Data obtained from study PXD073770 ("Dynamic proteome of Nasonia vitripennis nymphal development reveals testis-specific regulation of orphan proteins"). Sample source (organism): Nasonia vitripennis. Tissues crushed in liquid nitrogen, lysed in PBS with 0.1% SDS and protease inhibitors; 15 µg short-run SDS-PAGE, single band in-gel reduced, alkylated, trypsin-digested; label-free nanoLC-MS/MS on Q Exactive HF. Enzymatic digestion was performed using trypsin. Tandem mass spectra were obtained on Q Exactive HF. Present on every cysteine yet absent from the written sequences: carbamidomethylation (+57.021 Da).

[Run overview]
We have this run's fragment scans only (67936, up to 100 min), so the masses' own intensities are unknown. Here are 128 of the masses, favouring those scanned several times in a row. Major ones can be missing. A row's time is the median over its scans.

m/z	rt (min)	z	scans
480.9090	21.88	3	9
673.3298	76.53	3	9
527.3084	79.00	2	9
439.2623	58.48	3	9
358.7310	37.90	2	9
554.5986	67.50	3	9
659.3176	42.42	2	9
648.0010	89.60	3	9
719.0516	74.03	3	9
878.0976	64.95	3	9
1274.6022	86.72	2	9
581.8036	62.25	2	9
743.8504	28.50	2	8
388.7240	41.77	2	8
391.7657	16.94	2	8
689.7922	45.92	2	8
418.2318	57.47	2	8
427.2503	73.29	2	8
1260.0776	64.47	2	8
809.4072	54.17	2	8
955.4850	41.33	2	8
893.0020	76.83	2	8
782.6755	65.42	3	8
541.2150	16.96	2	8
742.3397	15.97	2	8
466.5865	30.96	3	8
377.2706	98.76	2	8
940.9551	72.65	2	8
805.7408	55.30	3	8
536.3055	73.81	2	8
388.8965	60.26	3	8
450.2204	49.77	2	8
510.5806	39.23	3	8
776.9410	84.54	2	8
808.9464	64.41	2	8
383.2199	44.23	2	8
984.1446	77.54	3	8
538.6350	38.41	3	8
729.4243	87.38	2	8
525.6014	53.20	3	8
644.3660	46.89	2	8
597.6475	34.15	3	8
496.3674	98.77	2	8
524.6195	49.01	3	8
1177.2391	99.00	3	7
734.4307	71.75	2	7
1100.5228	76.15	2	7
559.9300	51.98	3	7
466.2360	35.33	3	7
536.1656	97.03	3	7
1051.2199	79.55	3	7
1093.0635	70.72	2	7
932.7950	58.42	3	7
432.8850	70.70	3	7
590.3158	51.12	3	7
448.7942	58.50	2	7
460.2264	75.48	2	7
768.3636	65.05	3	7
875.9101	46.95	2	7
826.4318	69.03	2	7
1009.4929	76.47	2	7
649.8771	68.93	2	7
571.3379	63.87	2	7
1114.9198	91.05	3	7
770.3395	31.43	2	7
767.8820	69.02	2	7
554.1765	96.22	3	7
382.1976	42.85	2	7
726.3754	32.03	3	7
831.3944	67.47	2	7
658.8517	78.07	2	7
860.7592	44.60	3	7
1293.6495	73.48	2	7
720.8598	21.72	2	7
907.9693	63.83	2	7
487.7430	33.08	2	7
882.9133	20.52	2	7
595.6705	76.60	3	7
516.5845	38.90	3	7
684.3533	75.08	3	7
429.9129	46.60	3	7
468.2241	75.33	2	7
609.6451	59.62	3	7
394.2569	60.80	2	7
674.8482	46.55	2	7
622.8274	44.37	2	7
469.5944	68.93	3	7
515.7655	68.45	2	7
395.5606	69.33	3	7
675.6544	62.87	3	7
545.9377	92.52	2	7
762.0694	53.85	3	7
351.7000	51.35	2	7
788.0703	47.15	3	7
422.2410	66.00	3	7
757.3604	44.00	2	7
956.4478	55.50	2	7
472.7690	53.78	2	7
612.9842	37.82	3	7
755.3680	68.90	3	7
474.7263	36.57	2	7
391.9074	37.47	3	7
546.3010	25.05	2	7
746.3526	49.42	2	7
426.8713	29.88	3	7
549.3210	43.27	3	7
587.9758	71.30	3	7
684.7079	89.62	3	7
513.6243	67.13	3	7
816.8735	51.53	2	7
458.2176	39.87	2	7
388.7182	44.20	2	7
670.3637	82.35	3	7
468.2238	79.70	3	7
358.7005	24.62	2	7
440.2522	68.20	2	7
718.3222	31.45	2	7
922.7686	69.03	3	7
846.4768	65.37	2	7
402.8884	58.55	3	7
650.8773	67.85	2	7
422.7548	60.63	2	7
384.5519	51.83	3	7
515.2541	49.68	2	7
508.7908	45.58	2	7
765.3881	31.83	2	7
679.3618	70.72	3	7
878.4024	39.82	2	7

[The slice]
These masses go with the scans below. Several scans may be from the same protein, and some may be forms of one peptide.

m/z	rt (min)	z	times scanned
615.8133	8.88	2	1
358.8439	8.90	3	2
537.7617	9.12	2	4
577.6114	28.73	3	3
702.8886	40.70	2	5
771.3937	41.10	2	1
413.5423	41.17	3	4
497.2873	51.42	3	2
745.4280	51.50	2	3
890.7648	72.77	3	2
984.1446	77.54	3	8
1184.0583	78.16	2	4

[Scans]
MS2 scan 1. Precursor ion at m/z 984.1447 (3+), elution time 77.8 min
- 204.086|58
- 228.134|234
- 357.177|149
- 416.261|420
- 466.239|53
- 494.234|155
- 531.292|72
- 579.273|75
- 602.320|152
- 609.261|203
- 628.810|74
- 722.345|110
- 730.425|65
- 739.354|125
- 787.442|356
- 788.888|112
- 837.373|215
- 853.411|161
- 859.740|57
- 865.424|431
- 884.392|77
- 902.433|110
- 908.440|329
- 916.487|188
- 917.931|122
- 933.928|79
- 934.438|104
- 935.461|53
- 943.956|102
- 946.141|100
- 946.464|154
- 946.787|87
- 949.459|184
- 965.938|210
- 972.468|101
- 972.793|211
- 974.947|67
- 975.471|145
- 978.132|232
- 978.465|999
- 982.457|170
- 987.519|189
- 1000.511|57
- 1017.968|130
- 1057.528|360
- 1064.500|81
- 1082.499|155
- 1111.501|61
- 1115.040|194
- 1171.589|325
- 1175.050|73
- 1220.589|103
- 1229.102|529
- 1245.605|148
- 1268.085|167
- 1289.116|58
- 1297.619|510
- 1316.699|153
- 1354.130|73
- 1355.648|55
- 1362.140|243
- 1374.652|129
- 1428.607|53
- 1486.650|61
Top candidate: NLEHDLDNIREQVEEEAEGKADLQR
Certainty: 99%
Other possibilities: none close
Source protein: Myosin heavy chain, muscle (A0A7M7QTN5)
Annotated peaks: 228.134 -> b2; 357.177 -> b3; 416.261 -> y3; 466.239 -> a4; 494.234 -> b4; 531.292 -> y4; 602.320 -> y5; 609.261 -> b5; 722.345 -> b6; 730.425 -> y6; 739.354 -> b12 2+; 787.442 -> y7; 788.888 -> b13 2+; 837.373 -> b7; 853.411 -> b14 2+; 865.424 -> y22 3+; 916.487 -> y8; 917.931 -> b15 2+; 935.461 -> y16-NH3 2+; 943.956 -> y16 2+; 978.132 -> p-H2O 3+; 978.465 -> p-NH3 3+; 982.457 -> b16 2+; 987.519 -> y9; 1000.511 -> y17 2+; 1017.968 -> b17 2+; 1057.528 -> y18 2+; 1064.500 -> b9; 1082.499 -> b18 2+; 1115.040 -> y19 2+; 1171.589 -> y20 2+; 1175.050 -> b20 2+; 1220.589 -> b10; 1229.102 -> y21 2+; 1245.605 -> y11; 1268.085 -> b22 2+; 1289.116 -> y22-NH3 2+; 1297.619 -> y22 2+; 1362.140 -> y23 2+; 1374.652 -> y12

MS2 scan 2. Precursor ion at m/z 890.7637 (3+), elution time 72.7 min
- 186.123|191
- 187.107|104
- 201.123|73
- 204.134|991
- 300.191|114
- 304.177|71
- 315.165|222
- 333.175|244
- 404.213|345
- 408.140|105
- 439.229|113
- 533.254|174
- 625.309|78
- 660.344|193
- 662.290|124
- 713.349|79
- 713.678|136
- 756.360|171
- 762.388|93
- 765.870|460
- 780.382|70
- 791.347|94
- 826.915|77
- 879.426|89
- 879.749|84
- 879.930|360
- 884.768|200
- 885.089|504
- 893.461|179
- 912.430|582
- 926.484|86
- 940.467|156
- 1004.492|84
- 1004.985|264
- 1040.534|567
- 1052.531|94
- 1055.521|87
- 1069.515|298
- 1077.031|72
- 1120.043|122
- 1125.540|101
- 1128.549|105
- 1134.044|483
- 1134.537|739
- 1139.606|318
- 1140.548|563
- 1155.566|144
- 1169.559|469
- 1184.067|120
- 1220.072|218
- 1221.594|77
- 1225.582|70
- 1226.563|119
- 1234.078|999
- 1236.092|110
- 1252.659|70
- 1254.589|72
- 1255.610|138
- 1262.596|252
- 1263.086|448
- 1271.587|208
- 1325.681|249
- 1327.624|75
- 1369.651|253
Top candidate: FRNLEHDLDNIREQVEEEAEGK
Certainty: 99%
Other possibilities: none close
Source protein: Myosin heavy chain, muscle (A0A7M7QTN5)
Annotated peaks: 186.123 -> y2-H2O; 187.107 -> y2-NH3; 204.134 -> y2; 304.177 -> b2; 315.165 -> y3-H2O; 333.175 -> y3; 404.213 -> y4; 533.254 -> y5; 660.344 -> b5; 662.290 -> y6; 762.388 -> b12 2+; 765.870 -> y13 2+; 780.382 -> b6-NH3; 791.347 -> y7; 826.915 -> b13 2+; 879.930 -> y15 2+; 884.768 -> p-H2O 3+; 885.089 -> p-NH3 3+; 912.430 -> b7; 940.467 -> b15 2+; 1004.985 -> b16 2+; 1069.515 -> b17 2+; 1125.540 -> b18-NH3 2+; 1134.044 -> b18 2+; 1134.537 -> b18 2+ M+1; 1140.548 -> b9; 1169.559 -> b19 2+; 1184.067 -> y20 2+; 1225.582 -> b20-NH3 2+; 1234.078 -> b20 2+; 1254.589 -> b10; 1262.596 -> b21 2+

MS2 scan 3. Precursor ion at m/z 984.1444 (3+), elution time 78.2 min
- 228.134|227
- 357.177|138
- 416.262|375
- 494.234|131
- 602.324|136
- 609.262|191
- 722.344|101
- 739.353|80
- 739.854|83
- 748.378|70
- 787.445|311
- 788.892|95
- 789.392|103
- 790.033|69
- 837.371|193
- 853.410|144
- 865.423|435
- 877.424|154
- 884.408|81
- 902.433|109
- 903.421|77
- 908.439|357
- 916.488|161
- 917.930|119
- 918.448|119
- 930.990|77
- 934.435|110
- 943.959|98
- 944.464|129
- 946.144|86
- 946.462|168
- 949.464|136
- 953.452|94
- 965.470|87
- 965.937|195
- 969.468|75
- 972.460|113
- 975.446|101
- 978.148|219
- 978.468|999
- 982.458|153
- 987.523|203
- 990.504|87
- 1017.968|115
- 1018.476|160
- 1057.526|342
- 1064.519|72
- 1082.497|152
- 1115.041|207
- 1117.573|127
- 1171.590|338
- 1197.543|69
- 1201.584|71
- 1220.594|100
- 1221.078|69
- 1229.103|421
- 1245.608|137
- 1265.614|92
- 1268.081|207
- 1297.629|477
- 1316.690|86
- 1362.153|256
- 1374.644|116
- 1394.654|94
Same precursor as scan 1 and at about the same time. Recurring here: scan 1's y16 2+, y18 2+, y19 2+, y20 2+, y21 2+, y22 2+, y22 3+ and y23 2+.
Top candidate: NLEHDLDNIREQVEEEAEGKADLQR
Certainty: 99%
Other possibilities: none close
Source protein: Myosin heavy chain, muscle (A0A7M7QTN5)
Annotated peaks: 228.134 -> b2; 357.177 -> b3; 416.262 -> y3; 494.234 -> b4; 602.324 -> y5; 609.262 -> b5; 722.344 -> b6; 739.353 -> b12 2+; 739.854 -> b12 2+ M+1; 787.445 -> y7; 788.892 -> b13 2+; 789.392 -> b13 2+ M+1; 837.371 -> b7; 853.410 -> b14 2+; 865.423 -> y22 3+; 908.439 -> y23 3+; 916.488 -> y8; 917.930 -> b15 2+; 943.959 -> y16 2+; 944.464 -> y16 2+ M+1; 978.148 -> p-H2O 3+; 978.468 -> p-NH3 3+; 982.458 -> b16 2+; 987.523 -> y9; 1017.968 -> b17 2+; 1018.476 -> b17 2+ M+1; 1057.526 -> y18 2+; 1064.519 -> b9; 1082.497 -> b18 2+; 1115.041 -> y19 2+; 1171.590 -> y20 2+; 1201.584 -> b21-H2O 2+; 1220.594 -> b10; 1229.103 -> y21 2+; 1245.608 -> y11; 1268.081 -> b22 2+; 1297.629 -> y22 2+; 1362.153 -> y23 2+; 1374.644 -> y12

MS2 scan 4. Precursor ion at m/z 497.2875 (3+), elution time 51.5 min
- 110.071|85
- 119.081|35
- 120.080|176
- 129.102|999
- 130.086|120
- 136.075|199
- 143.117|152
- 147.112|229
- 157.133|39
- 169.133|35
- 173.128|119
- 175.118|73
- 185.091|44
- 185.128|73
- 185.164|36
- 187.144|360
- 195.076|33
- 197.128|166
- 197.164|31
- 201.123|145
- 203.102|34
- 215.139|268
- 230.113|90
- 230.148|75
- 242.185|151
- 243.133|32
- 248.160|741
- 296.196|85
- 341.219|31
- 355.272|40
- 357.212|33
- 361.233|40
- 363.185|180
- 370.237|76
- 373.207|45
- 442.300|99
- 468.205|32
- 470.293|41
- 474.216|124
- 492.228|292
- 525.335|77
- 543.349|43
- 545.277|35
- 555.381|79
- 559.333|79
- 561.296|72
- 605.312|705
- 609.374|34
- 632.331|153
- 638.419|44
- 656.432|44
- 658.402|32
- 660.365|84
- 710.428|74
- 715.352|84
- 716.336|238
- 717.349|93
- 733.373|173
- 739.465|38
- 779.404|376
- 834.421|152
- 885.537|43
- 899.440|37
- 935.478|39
Top candidate: IKISLTTQLEDTK
Certainty: 99%
Other possibilities: none close
Source protein: Myosin heavy chain, muscle (A0A7M7QTN5)
Annotated peaks: 129.102 -> y1-H2O; 130.086 -> y1-NH3; 147.112 -> y1; 169.133 -> b3-H2O 2+; 173.128 -> int(IS-CO); 185.091 -> int(TT-H2O); 187.144 -> int(LT-CO); 197.128 -> int(LT-H2O); 201.123 -> int(IS); 203.102 -> int(TT); 215.139 -> int(LT); 230.113 -> int(TQ); 230.148 -> y2-H2O; 242.185 -> b2; 243.133 -> int(LE); 248.160 -> y2; 355.272 -> b3; 363.185 -> y3; 370.237 -> b7-H2O 2+; 442.300 -> b4; 474.216 -> y4-H2O; 492.228 -> y4; 555.381 -> b5; 605.312 -> y5; 638.419 -> b6-H2O; 656.432 -> b6; 715.352 -> y6-H2O; 716.336 -> y6-NH3; 733.373 -> y6; 739.465 -> b7-H2O; 834.421 -> y7; 885.537 -> b8; 935.478 -> y8

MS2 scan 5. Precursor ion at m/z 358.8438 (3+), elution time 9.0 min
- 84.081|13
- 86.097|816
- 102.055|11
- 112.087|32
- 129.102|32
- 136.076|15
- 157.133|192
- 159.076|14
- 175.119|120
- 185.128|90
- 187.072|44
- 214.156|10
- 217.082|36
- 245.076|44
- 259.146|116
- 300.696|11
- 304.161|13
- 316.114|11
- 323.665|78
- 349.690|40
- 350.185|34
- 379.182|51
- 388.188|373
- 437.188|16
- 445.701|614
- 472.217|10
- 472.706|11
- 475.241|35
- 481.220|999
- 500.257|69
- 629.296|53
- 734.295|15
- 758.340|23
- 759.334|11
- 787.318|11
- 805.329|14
Top candidate: LADEEGRER
Certainty: 99%
Other possibilities: none close
Source protein: Myosin heavy chain, muscle (A0A7M7QTN5)
Annotated peaks: 86.097 -> immonium L/I; 102.055 -> immonium E; 112.087 -> immonium R-NH3; 157.133 -> a2; 159.076 -> int(AD-CO); 175.119 -> y1; 185.128 -> b2; 187.072 -> int(AD); 217.082 -> int(DE-CO); 245.076 -> int(DE); 259.146 -> y4 2+; 304.161 -> y2; 316.114 -> int(ADE); 323.665 -> y5 2+; 379.182 -> y6-H2O 2+; 388.188 -> y6 2+; 437.188 -> y7-NH3 2+; 445.701 -> y7 2+; 472.217 -> y8-H2O 2+; 472.706 -> y8-NH3 2+; 481.220 -> y8 2+; 500.257 -> y4-NH3; 629.296 -> y5-NH3; 758.340 -> y6-NH3

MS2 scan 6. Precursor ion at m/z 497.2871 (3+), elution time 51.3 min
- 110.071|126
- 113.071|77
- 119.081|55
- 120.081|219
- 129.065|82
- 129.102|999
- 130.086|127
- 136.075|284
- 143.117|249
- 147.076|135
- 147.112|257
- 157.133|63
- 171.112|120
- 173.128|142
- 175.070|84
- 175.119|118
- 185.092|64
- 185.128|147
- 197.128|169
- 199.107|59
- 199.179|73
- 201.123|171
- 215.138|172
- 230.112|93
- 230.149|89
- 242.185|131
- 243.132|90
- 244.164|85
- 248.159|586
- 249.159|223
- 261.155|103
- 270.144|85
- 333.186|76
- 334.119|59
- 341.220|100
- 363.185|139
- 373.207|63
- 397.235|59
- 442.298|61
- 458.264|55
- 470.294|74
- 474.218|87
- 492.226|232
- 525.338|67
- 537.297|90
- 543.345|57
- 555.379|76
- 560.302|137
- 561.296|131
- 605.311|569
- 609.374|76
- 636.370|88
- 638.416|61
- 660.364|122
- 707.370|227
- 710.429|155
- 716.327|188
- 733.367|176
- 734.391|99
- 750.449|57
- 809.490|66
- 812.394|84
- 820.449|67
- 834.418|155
The same precursor as scan 4 and at about the same time. Recurring here: scan 4's b5, y1, y2, y3, y4, y5, y6 and y7.
Top candidate: IKISLTTQLEDTK
Certainty: 99%
Other possibilities: none close
Source protein: Myosin heavy chain, muscle (A0A7M7QTN5)
Annotated peaks: 129.102 -> y1-H2O; 130.086 -> y1-NH3; 147.112 -> y1; 230.149 -> y2-H2O; 242.185 -> b2; 248.159 -> y2; 363.185 -> y3; 442.298 -> b4; 474.218 -> y4-H2O; 492.226 -> y4; 555.379 -> b5; 605.311 -> y5; 638.416 -> b6-H2O; 733.367 -> y6; 834.418 -> y7

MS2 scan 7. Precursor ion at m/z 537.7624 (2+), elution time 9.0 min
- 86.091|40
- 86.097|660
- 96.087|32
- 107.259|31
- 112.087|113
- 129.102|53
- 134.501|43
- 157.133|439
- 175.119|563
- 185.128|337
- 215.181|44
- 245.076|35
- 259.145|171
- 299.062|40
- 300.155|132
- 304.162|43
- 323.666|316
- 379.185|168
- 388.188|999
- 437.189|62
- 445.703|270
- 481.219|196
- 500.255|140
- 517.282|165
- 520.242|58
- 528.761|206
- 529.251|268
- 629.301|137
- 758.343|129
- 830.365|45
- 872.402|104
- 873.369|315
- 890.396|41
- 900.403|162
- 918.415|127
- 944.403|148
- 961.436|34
Same neutral mass as scan 5, in a different charge state and at about the same time. The peaks in common include that scan's b2, y1, y2, y4 2+, y5 2+, y6 2+, y7 2+ and y8 2+.
Top candidate: LADEEGRER
Certainty: 99%
Other possibilities: none close
Source protein: Myosin heavy chain, muscle (A0A7M7QTN5)
Annotated peaks: 86.097 -> immonium L/I; 112.087 -> immonium R-NH3; 157.133 -> a2; 175.119 -> y1; 185.128 -> b2; 245.076 -> int(DE); 259.145 -> y4 2+; 300.155 -> b3; 304.162 -> y2; 323.666 -> y5 2+; 379.185 -> y6-H2O 2+; 388.188 -> y6 2+; 437.189 -> y7-NH3 2+; 445.703 -> y7 2+; 481.219 -> y8 2+; 500.255 -> y4-NH3; 517.282 -> y4; 528.761 -> p-H2O 2+; 529.251 -> p-NH3 2+; 629.301 -> y5-NH3; 758.343 -> y6-NH3; 873.369 -> y7-NH3; 890.396 -> y7; 900.403 -> b8; 944.403 -> y8-NH3; 961.436 -> y8

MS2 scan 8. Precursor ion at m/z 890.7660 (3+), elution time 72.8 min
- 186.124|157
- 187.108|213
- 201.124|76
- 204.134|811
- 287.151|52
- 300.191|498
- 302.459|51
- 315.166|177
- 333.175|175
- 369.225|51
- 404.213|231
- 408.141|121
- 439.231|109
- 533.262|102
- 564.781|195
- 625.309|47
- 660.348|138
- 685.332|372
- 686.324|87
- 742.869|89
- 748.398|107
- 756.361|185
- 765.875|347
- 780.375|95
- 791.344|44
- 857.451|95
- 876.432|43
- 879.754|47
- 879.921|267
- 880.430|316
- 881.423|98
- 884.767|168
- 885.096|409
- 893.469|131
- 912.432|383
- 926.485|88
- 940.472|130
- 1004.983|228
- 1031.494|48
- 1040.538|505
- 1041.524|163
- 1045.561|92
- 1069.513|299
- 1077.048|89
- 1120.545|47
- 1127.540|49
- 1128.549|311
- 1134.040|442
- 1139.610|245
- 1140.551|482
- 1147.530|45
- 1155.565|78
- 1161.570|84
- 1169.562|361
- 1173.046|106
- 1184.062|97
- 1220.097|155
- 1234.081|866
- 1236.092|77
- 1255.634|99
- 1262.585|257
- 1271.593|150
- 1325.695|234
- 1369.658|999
The same precursor as scan 2 and at about the same time. The peaks in common include that scan's y2, y3, y4, y5, y7, y13 2+, y15 2+ and y20 2+.
Top candidate: FRNLEHDLDNIREQVEEEAEGK
Certainty: 99%
Other possibilities: none close
Source protein: Myosin heavy chain, muscle (A0A7M7QTN5)
Annotated peaks: 186.124 -> y2-H2O; 187.108 -> y2-NH3; 204.134 -> y2; 287.151 -> b2-NH3; 315.166 -> y3-H2O; 333.175 -> y3; 404.213 -> y4; 533.262 -> y5; 660.348 -> b5; 765.875 -> y13 2+; 780.375 -> b6-NH3; 791.344 -> y7; 879.921 -> y15 2+; 880.430 -> y15 2+ M+1; 884.767 -> p-H2O 3+; 885.096 -> p-NH3 3+; 912.432 -> b7; 940.472 -> b15 2+; 1004.983 -> b16 2+; 1069.513 -> b17 2+; 1134.040 -> b18 2+; 1140.551 -> b9; 1147.530 -> y10; 1169.562 -> b19 2+; 1184.062 -> y20 2+; 1234.081 -> b20 2+; 1262.585 -> b21 2+

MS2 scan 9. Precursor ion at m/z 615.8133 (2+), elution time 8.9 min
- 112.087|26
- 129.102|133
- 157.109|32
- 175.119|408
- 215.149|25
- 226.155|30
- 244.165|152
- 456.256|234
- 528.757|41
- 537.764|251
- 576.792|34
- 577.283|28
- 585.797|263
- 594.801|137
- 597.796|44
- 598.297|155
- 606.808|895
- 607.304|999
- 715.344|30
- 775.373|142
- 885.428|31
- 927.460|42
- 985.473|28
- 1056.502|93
Compared with scan 7, the neutral mass is about 156.10 Da heavier. The peaks in common include scan 7's y1. Shifted by that mass: scan 7's b3 to 456.256 (b4 here), b8 to 1056.502 (b9 here).
Top candidate: RLADEEGRER
Certainty: 90%
Other possibilities: none close
Source protein: Myosin heavy chain, muscle (A0A7M7QTN5)
Annotated peaks: 112.087 -> immonium R-NH3; 157.109 -> y1-H2O; 175.119 -> y1; 456.256 -> b4; 528.757 -> b9 2+; 537.764 -> y9 2+; 606.808 -> p-H2O 2+; 607.304 -> p-NH3 2+; 775.373 -> y6; 927.460 -> b8; 1056.502 -> b9

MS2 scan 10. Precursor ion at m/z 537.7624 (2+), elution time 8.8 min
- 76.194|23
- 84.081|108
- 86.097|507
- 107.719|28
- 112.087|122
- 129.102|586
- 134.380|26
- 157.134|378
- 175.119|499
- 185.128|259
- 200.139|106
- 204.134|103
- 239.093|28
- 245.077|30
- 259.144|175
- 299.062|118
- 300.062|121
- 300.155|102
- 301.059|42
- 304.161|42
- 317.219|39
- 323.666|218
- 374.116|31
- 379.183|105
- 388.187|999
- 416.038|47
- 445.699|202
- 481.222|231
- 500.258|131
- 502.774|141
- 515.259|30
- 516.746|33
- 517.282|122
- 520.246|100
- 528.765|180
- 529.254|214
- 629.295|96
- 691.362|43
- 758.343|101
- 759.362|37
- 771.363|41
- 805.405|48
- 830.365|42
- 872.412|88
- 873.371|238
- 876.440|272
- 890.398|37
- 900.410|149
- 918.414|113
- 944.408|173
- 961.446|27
Same precursor as scan 7 and at about the same time. The peaks in common include scan 7's y4, y4 2+, y5 2+, y6 2+, y7, y7 2+, y8 and y8 2+.
Top candidate: LADEEGRER
Certainty: 99%
Other possibilities: none close
Source protein: Myosin heavy chain, muscle (A0A7M7QTN5)
Annotated peaks: 86.097 -> immonium L/I; 112.087 -> immonium R-NH3; 157.134 -> a2; 175.119 -> y1; 185.128 -> b2; 245.077 -> int(DE); 259.144 -> y4 2+; 300.155 -> b3; 304.161 -> y2; 323.666 -> y5 2+; 374.116 -> int(DEE); 379.183 -> y6-H2O 2+; 388.187 -> y6 2+; 445.699 -> y7 2+; 481.222 -> y8 2+; 500.258 -> y4-NH3; 517.282 -> y4; 528.765 -> p-H2O 2+; 529.254 -> p-NH3 2+; 629.295 -> y5-NH3; 758.343 -> y6-NH3; 771.363 -> b7; 872.412 -> a8; 873.371 -> y7-NH3; 890.398 -> y7; 900.410 -> b8; 944.408 -> y8-NH3; 961.446 -> y8
Looks chimeric with: AKANSESALGK [z=2] - 200.139 -> b2; 204.134 -> y2; 317.219 -> y3; 691.362 -> y7; 759.362 -> b8; 805.405 -> y8; 876.440 -> y9

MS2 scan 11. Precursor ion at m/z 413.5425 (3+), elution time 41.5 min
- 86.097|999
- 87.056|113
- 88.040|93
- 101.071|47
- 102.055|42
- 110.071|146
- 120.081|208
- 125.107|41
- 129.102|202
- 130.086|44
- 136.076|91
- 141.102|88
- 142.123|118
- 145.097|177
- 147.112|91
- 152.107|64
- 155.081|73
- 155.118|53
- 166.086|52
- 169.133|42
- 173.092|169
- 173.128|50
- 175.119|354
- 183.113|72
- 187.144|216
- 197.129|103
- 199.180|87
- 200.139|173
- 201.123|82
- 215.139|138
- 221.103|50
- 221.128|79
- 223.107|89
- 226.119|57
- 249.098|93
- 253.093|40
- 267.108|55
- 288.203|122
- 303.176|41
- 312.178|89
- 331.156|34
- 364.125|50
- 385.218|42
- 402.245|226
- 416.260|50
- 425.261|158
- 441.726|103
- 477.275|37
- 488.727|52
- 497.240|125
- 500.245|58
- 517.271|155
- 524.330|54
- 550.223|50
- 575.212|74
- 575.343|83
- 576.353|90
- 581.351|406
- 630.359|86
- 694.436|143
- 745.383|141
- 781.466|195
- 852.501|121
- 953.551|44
Top candidate: NLEHDLDNIR
Certainty: 99%
Other possibilities: none close
Source protein: Myosin heavy chain, muscle (A0A7M7QTN5)
Annotated peaks: 86.097 -> immonium L/I; 87.056 -> a1; 88.040 -> immonium D; 102.055 -> immonium E; 110.071 -> immonium H; 175.119 -> y1; 200.139 -> a2; 288.203 -> y2; 385.218 -> y3-NH3; 402.245 -> y3; 441.726 -> y7 2+; 497.240 -> y8-H2O 2+; 500.245 -> y4-NH3; 517.271 -> y4; 630.359 -> y5; 745.383 -> y6
Looks chimeric with: LTATASLGVIHR [z=3] - 215.139 -> b2; 312.178 -> y2; 425.261 -> y3; 524.330 -> y4; 581.351 -> y5; 694.436 -> y6; 781.466 -> y7; 852.501 -> y8; 953.551 -> y9

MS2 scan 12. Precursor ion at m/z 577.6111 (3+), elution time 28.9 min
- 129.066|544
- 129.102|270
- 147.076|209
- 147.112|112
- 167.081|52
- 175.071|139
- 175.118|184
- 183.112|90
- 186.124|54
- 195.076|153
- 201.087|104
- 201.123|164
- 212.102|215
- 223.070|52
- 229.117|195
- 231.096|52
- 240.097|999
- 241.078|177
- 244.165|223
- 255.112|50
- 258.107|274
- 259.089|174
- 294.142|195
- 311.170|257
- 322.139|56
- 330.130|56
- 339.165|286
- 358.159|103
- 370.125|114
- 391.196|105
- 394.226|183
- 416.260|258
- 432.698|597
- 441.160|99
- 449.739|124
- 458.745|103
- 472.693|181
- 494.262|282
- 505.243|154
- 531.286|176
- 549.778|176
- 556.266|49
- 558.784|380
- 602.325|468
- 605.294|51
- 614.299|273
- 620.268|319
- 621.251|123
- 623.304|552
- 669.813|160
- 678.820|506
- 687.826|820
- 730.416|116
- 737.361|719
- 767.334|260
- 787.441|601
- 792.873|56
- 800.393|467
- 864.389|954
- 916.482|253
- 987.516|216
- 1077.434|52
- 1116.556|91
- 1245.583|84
Compared with scan 3, this peptide measures about 1219.60 Da lighter. The peaks in common include scan 3's y3, y5, y7, y8 and y9. Shifted by that mass, divided by the ion's charge: scan 3's y22 2+ to 687.826 (y12 2+ here).
Top candidate: EQVEEEAEGKADLQR
Certainty: 99%
Other possibilities: none close
Source protein: Myosin heavy chain, muscle (A0A7M7QTN5)
Annotated peaks: 175.118 -> y1; 186.124 -> int(GK); 201.087 -> int(EA); 201.123 -> int(VE-CO); 229.117 -> int(VE); 240.097 -> b2-H2O; 241.078 -> b2-NH3; 258.107 -> b2; 330.130 -> int(EEA); 339.165 -> b3-H2O; 358.159 -> int(VEE); 394.226 -> y7 2+; 416.260 -> y3; 449.739 -> y8-H2O 2+; 458.745 -> y8 2+; 494.262 -> y9 2+; 531.286 -> y4; 549.778 -> y10-H2O 2+; 558.784 -> y10 2+; 602.325 -> y5; 614.299 -> y11-H2O 2+; 623.304 -> y11 2+; 678.820 -> y12-H2O 2+; 687.826 -> y12 2+; 730.416 -> y6; 737.361 -> y13 2+; 787.441 -> y7; 792.873 -> y14-NH3 2+; 916.482 -> y8; 987.516 -> y9; 1116.556 -> y10
Looks chimeric with: SSNPFDNM(ox)PK [z=2] - 147.112 -> y1; 175.071 -> b2; 244.165 -> y2; 505.243 -> y4; 620.268 -> y5; 767.334 -> y6; 864.389 -> y7

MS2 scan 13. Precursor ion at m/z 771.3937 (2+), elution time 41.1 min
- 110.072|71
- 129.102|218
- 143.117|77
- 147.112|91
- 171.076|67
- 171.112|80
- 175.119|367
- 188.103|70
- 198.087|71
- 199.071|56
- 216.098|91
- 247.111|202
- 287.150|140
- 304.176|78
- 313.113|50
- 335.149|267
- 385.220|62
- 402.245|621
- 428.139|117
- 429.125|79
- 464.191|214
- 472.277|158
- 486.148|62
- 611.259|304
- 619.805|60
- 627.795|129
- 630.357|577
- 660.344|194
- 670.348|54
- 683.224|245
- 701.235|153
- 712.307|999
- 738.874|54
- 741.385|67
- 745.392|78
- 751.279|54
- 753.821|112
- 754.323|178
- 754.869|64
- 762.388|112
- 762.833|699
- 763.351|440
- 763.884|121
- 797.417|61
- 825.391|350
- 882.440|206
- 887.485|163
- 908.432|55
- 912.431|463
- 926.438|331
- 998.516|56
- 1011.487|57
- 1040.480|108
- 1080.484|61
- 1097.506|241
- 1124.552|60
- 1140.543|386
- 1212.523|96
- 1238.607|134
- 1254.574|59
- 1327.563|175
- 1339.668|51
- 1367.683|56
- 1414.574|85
Relative to scan 11, this peptide measures about 303.17 Da heavier. Shared peaks include scan 11's y1, y3 and y5.
Top candidate: FRNLEHDLDNIR
Certainty: 99%
Other possibilities: none close
Source protein: Myosin heavy chain, muscle (A0A7M7QTN5)
Annotated peaks: 110.072 -> immonium H; 175.119 -> y1; 287.150 -> b2-NH3; 304.176 -> b2; 385.220 -> y3-NH3; 402.245 -> y3; 619.805 -> y10 2+; 627.795 -> b10 2+; 630.357 -> y5; 660.344 -> b5; 762.388 -> p-H2O 2+; 882.440 -> y7; 912.431 -> b7; 1011.487 -> y8; 1140.543 -> b9; 1238.607 -> y10; 1254.574 -> b10
Looks chimeric with: QSDDGNTITFECR [z=2] - 216.098 -> b2; 335.149 -> y2; 464.191 -> y3; 611.259 -> y4; 712.307 -> y5; 825.391 -> y6; 926.438 -> y7; 1040.480 -> y8; 1097.506 -> y9; 1212.523 -> y10; 1327.563 -> y11

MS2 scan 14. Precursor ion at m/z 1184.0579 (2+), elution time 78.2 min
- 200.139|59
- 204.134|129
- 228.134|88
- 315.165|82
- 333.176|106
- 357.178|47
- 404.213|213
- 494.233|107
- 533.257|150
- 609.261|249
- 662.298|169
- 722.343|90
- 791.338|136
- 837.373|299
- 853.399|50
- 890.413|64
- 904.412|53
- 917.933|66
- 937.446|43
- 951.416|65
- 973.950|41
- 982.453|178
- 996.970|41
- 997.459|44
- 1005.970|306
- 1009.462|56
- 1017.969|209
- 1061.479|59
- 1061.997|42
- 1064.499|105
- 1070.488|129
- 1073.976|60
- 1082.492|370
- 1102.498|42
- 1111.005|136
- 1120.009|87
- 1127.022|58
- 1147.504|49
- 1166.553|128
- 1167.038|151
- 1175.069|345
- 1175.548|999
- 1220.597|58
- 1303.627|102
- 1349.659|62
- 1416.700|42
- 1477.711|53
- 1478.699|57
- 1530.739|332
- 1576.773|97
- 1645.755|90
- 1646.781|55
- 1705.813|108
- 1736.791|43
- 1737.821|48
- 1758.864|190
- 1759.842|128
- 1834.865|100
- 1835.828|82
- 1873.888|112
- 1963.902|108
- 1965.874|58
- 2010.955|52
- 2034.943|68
Compared with scan 2, the neutral mass is about 303.17 Da lighter. Shared peaks include that scan's y2, y3, y4, y5, y6 and y7. Shifted by that mass, divided by the ion's charge: scan 2's b5 to 357.178 (b3 here), b7 to 609.261 (b5 here), b9 to 837.373 (b7 here), b10 to 951.416 (b8 here), b16 2+ to 853.399 (b14 2+ here).
Top candidate: NLEHDLDNIREQVEEEAEGK
Certainty: 99%
Other possibilities: none close
Source protein: Myosin heavy chain, muscle (A0A7M7QTN5)
Annotated peaks: 200.139 -> a2; 204.134 -> y2; 228.134 -> b2; 315.165 -> y3-H2O; 333.176 -> y3; 357.178 -> b3; 404.213 -> y4; 494.233 -> b4; 533.257 -> y5; 609.261 -> b5; 662.298 -> y6; 722.343 -> b6; 791.338 -> y7; 837.373 -> b7; 853.399 -> b14 2+; 890.413 -> y8; 917.933 -> b15 2+; 937.446 -> y16 2+; 951.416 -> b8; 973.950 -> b16-NH3 2+; 982.453 -> b16 2+; 996.970 -> y17-H2O 2+; 997.459 -> y17-NH3 2+; 1005.970 -> y17 2+; 1009.462 -> b17-NH3 2+; 1017.969 -> b17 2+; 1061.479 -> y18-H2O 2+; 1061.997 -> y18-NH3 2+; 1064.499 -> b9; 1070.488 -> y18 2+; 1073.976 -> b18-NH3 2+; 1082.492 -> b18 2+; 1102.498 -> b19-NH3 2+; 1111.005 -> b19 2+; 1127.022 -> y19 2+; 1147.504 -> y10; 1175.069 -> p-H2O 2+; 1175.548 -> p-NH3 2+; 1220.597 -> b10; 1303.627 -> y11; 1349.659 -> b11; 1416.700 -> y12; 1477.711 -> b12; 1530.739 -> y13; 1576.773 -> b13; 1645.755 -> y14; 1705.813 -> b14; 1758.864 -> y15; 1834.865 -> b15; 1873.888 -> y16; 1963.902 -> b16; 2010.955 -> y17; 2034.943 -> b17

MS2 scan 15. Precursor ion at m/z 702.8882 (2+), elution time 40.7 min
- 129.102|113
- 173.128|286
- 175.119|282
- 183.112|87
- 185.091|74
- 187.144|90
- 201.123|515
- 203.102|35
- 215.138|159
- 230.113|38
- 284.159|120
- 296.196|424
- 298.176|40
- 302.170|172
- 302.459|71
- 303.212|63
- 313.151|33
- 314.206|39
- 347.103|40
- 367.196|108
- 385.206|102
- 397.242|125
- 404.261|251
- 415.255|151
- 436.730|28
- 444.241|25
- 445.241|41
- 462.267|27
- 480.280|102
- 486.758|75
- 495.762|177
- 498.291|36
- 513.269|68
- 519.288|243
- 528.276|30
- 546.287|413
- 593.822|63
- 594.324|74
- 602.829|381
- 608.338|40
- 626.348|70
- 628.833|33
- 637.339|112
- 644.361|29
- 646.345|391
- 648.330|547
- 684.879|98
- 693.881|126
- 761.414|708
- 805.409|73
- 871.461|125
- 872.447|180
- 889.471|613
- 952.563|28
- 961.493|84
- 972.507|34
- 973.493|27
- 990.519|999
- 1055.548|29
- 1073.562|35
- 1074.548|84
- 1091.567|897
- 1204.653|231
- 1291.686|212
Top candidate: ISLTTQLEDTKR
Certainty: 99%
Other possibilities: none close
Source protein: Myosin heavy chain, muscle (A0A7M7QTN5)
Annotated peaks: 173.128 -> a2; 175.119 -> y1; 183.112 -> b2-H2O; 185.091 -> int(TT-H2O); 187.144 -> int(LT-CO); 201.123 -> b2; 203.102 -> int(TT); 215.138 -> int(LT); 230.113 -> int(TQ); 284.159 -> int(SLT-H2O); 296.196 -> b3-H2O; 302.170 -> int(SLT); 303.212 -> y2; 314.206 -> b3; 397.242 -> b4-H2O; 404.261 -> y3; 415.255 -> b4; 436.730 -> y7-NH3 2+; 444.241 -> int(LTTQ); 445.241 -> y7 2+; 486.758 -> y8-H2O 2+; 495.762 -> y8 2+; 498.291 -> b5-H2O; 519.288 -> y4; 546.287 -> y9 2+; 593.822 -> y10-H2O 2+; 594.324 -> y10-H2O 2+ M+1; 602.829 -> y10 2+; 626.348 -> b6-H2O; 637.339 -> y11-H2O 2+; 644.361 -> b6; 646.345 -> y11 2+; 648.330 -> y5; 693.881 -> p-H2O 2+; 761.414 -> y6; 871.461 -> y7-H2O; 872.447 -> y7-NH3; 889.471 -> y7; 972.507 -> y8-H2O; 973.493 -> y8-NH3; 990.519 -> y8; 1073.562 -> y9-H2O; 1074.548 -> y9-NH3; 1091.567 -> y9; 1204.653 -> y10; 1291.686 -> y11

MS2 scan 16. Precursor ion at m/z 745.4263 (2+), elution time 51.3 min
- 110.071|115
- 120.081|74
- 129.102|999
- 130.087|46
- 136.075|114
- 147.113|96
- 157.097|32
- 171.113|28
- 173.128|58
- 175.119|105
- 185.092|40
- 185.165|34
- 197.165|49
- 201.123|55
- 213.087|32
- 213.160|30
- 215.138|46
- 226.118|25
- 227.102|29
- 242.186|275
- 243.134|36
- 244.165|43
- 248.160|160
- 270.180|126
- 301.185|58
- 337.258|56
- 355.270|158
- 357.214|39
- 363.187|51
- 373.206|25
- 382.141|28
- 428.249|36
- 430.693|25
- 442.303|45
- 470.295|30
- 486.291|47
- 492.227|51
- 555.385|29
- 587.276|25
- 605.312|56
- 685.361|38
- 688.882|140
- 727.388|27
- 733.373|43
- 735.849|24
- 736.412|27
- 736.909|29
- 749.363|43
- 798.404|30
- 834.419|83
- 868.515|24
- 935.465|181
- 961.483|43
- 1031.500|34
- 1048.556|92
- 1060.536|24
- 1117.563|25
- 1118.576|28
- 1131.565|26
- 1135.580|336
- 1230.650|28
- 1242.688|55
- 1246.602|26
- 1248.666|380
The same neutral mass as scan 6, at another charge and at about the same time. Shared peaks include that scan's b5, y1, y2, y3, y4, y5, y6 and y7.
Top candidate: IKISLTTQLEDTK
Certainty: 99%
Other possibilities: none close
Source protein: Myosin heavy chain, muscle (A0A7M7QTN5)
Annotated peaks: 129.102 -> y1-H2O; 130.087 -> y1-NH3; 147.113 -> y1; 173.128 -> int(IS-CO); 201.123 -> int(IS); 215.138 -> int(LT); 242.186 -> b2; 243.134 -> int(LE); 248.160 -> y2; 337.258 -> b3-H2O; 355.270 -> b3; 363.187 -> y3; 442.303 -> b4; 492.227 -> y4; 555.385 -> b5; 605.312 -> y5; 688.882 -> y12 2+; 733.373 -> y6; 736.909 -> p-NH3 2+; 834.419 -> y7; 868.515 -> b8-NH3; 935.465 -> y8; 1048.556 -> y9; 1117.563 -> y10-H2O; 1135.580 -> y10; 1230.650 -> y11-H2O; 1242.688 -> b11; 1248.666 -> y11

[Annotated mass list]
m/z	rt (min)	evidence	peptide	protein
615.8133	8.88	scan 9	RLADEEGRER	Myosin heavy chain, muscle (A0A7M7QTN5)
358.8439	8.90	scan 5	LADEEGRER	Myosin heavy chain, muscle (A0A7M7QTN5)
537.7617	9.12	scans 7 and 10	LADEEGRER	Myosin heavy chain, muscle (A0A7M7QTN5)
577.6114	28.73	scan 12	EQVEEEAEGKADLQR	Myosin heavy chain, muscle (A0A7M7QTN5)
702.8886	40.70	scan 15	ISLTTQLEDTKR	Myosin heavy chain, muscle (A0A7M7QTN5)
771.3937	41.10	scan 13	FRNLEHDLDNIR	Myosin heavy chain, muscle (A0A7M7QTN5)
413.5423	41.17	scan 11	NLEHDLDNIR	Myosin heavy chain, muscle (A0A7M7QTN5)
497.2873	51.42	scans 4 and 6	IKISLTTQLEDTK	Myosin heavy chain, muscle (A0A7M7QTN5)
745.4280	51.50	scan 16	IKISLTTQLEDTK	Myosin heavy chain, muscle (A0A7M7QTN5)
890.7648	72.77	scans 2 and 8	FRNLEHDLDNIREQVEEEAEGK	Myosin heavy chain, muscle (A0A7M7QTN5)
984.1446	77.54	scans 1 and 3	NLEHDLDNIREQVEEEAEGKADLQR	Myosin heavy chain, muscle (A0A7M7QTN5)
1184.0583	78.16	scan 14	NLEHDLDNIREQVEEEAEGK	Myosin heavy chain, muscle (A0A7M7QTN5)

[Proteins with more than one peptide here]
- Scans 1, 2, 3, 4, 5, 6, 7, 8, 9, 10, 11, 12, 13, 14, 15 and 16: 10 peptides of Myosin heavy chain, muscle (A0A7M7QTN5). These scans cover residues 1306-1328 and 1335-1361 of its 1965 residues.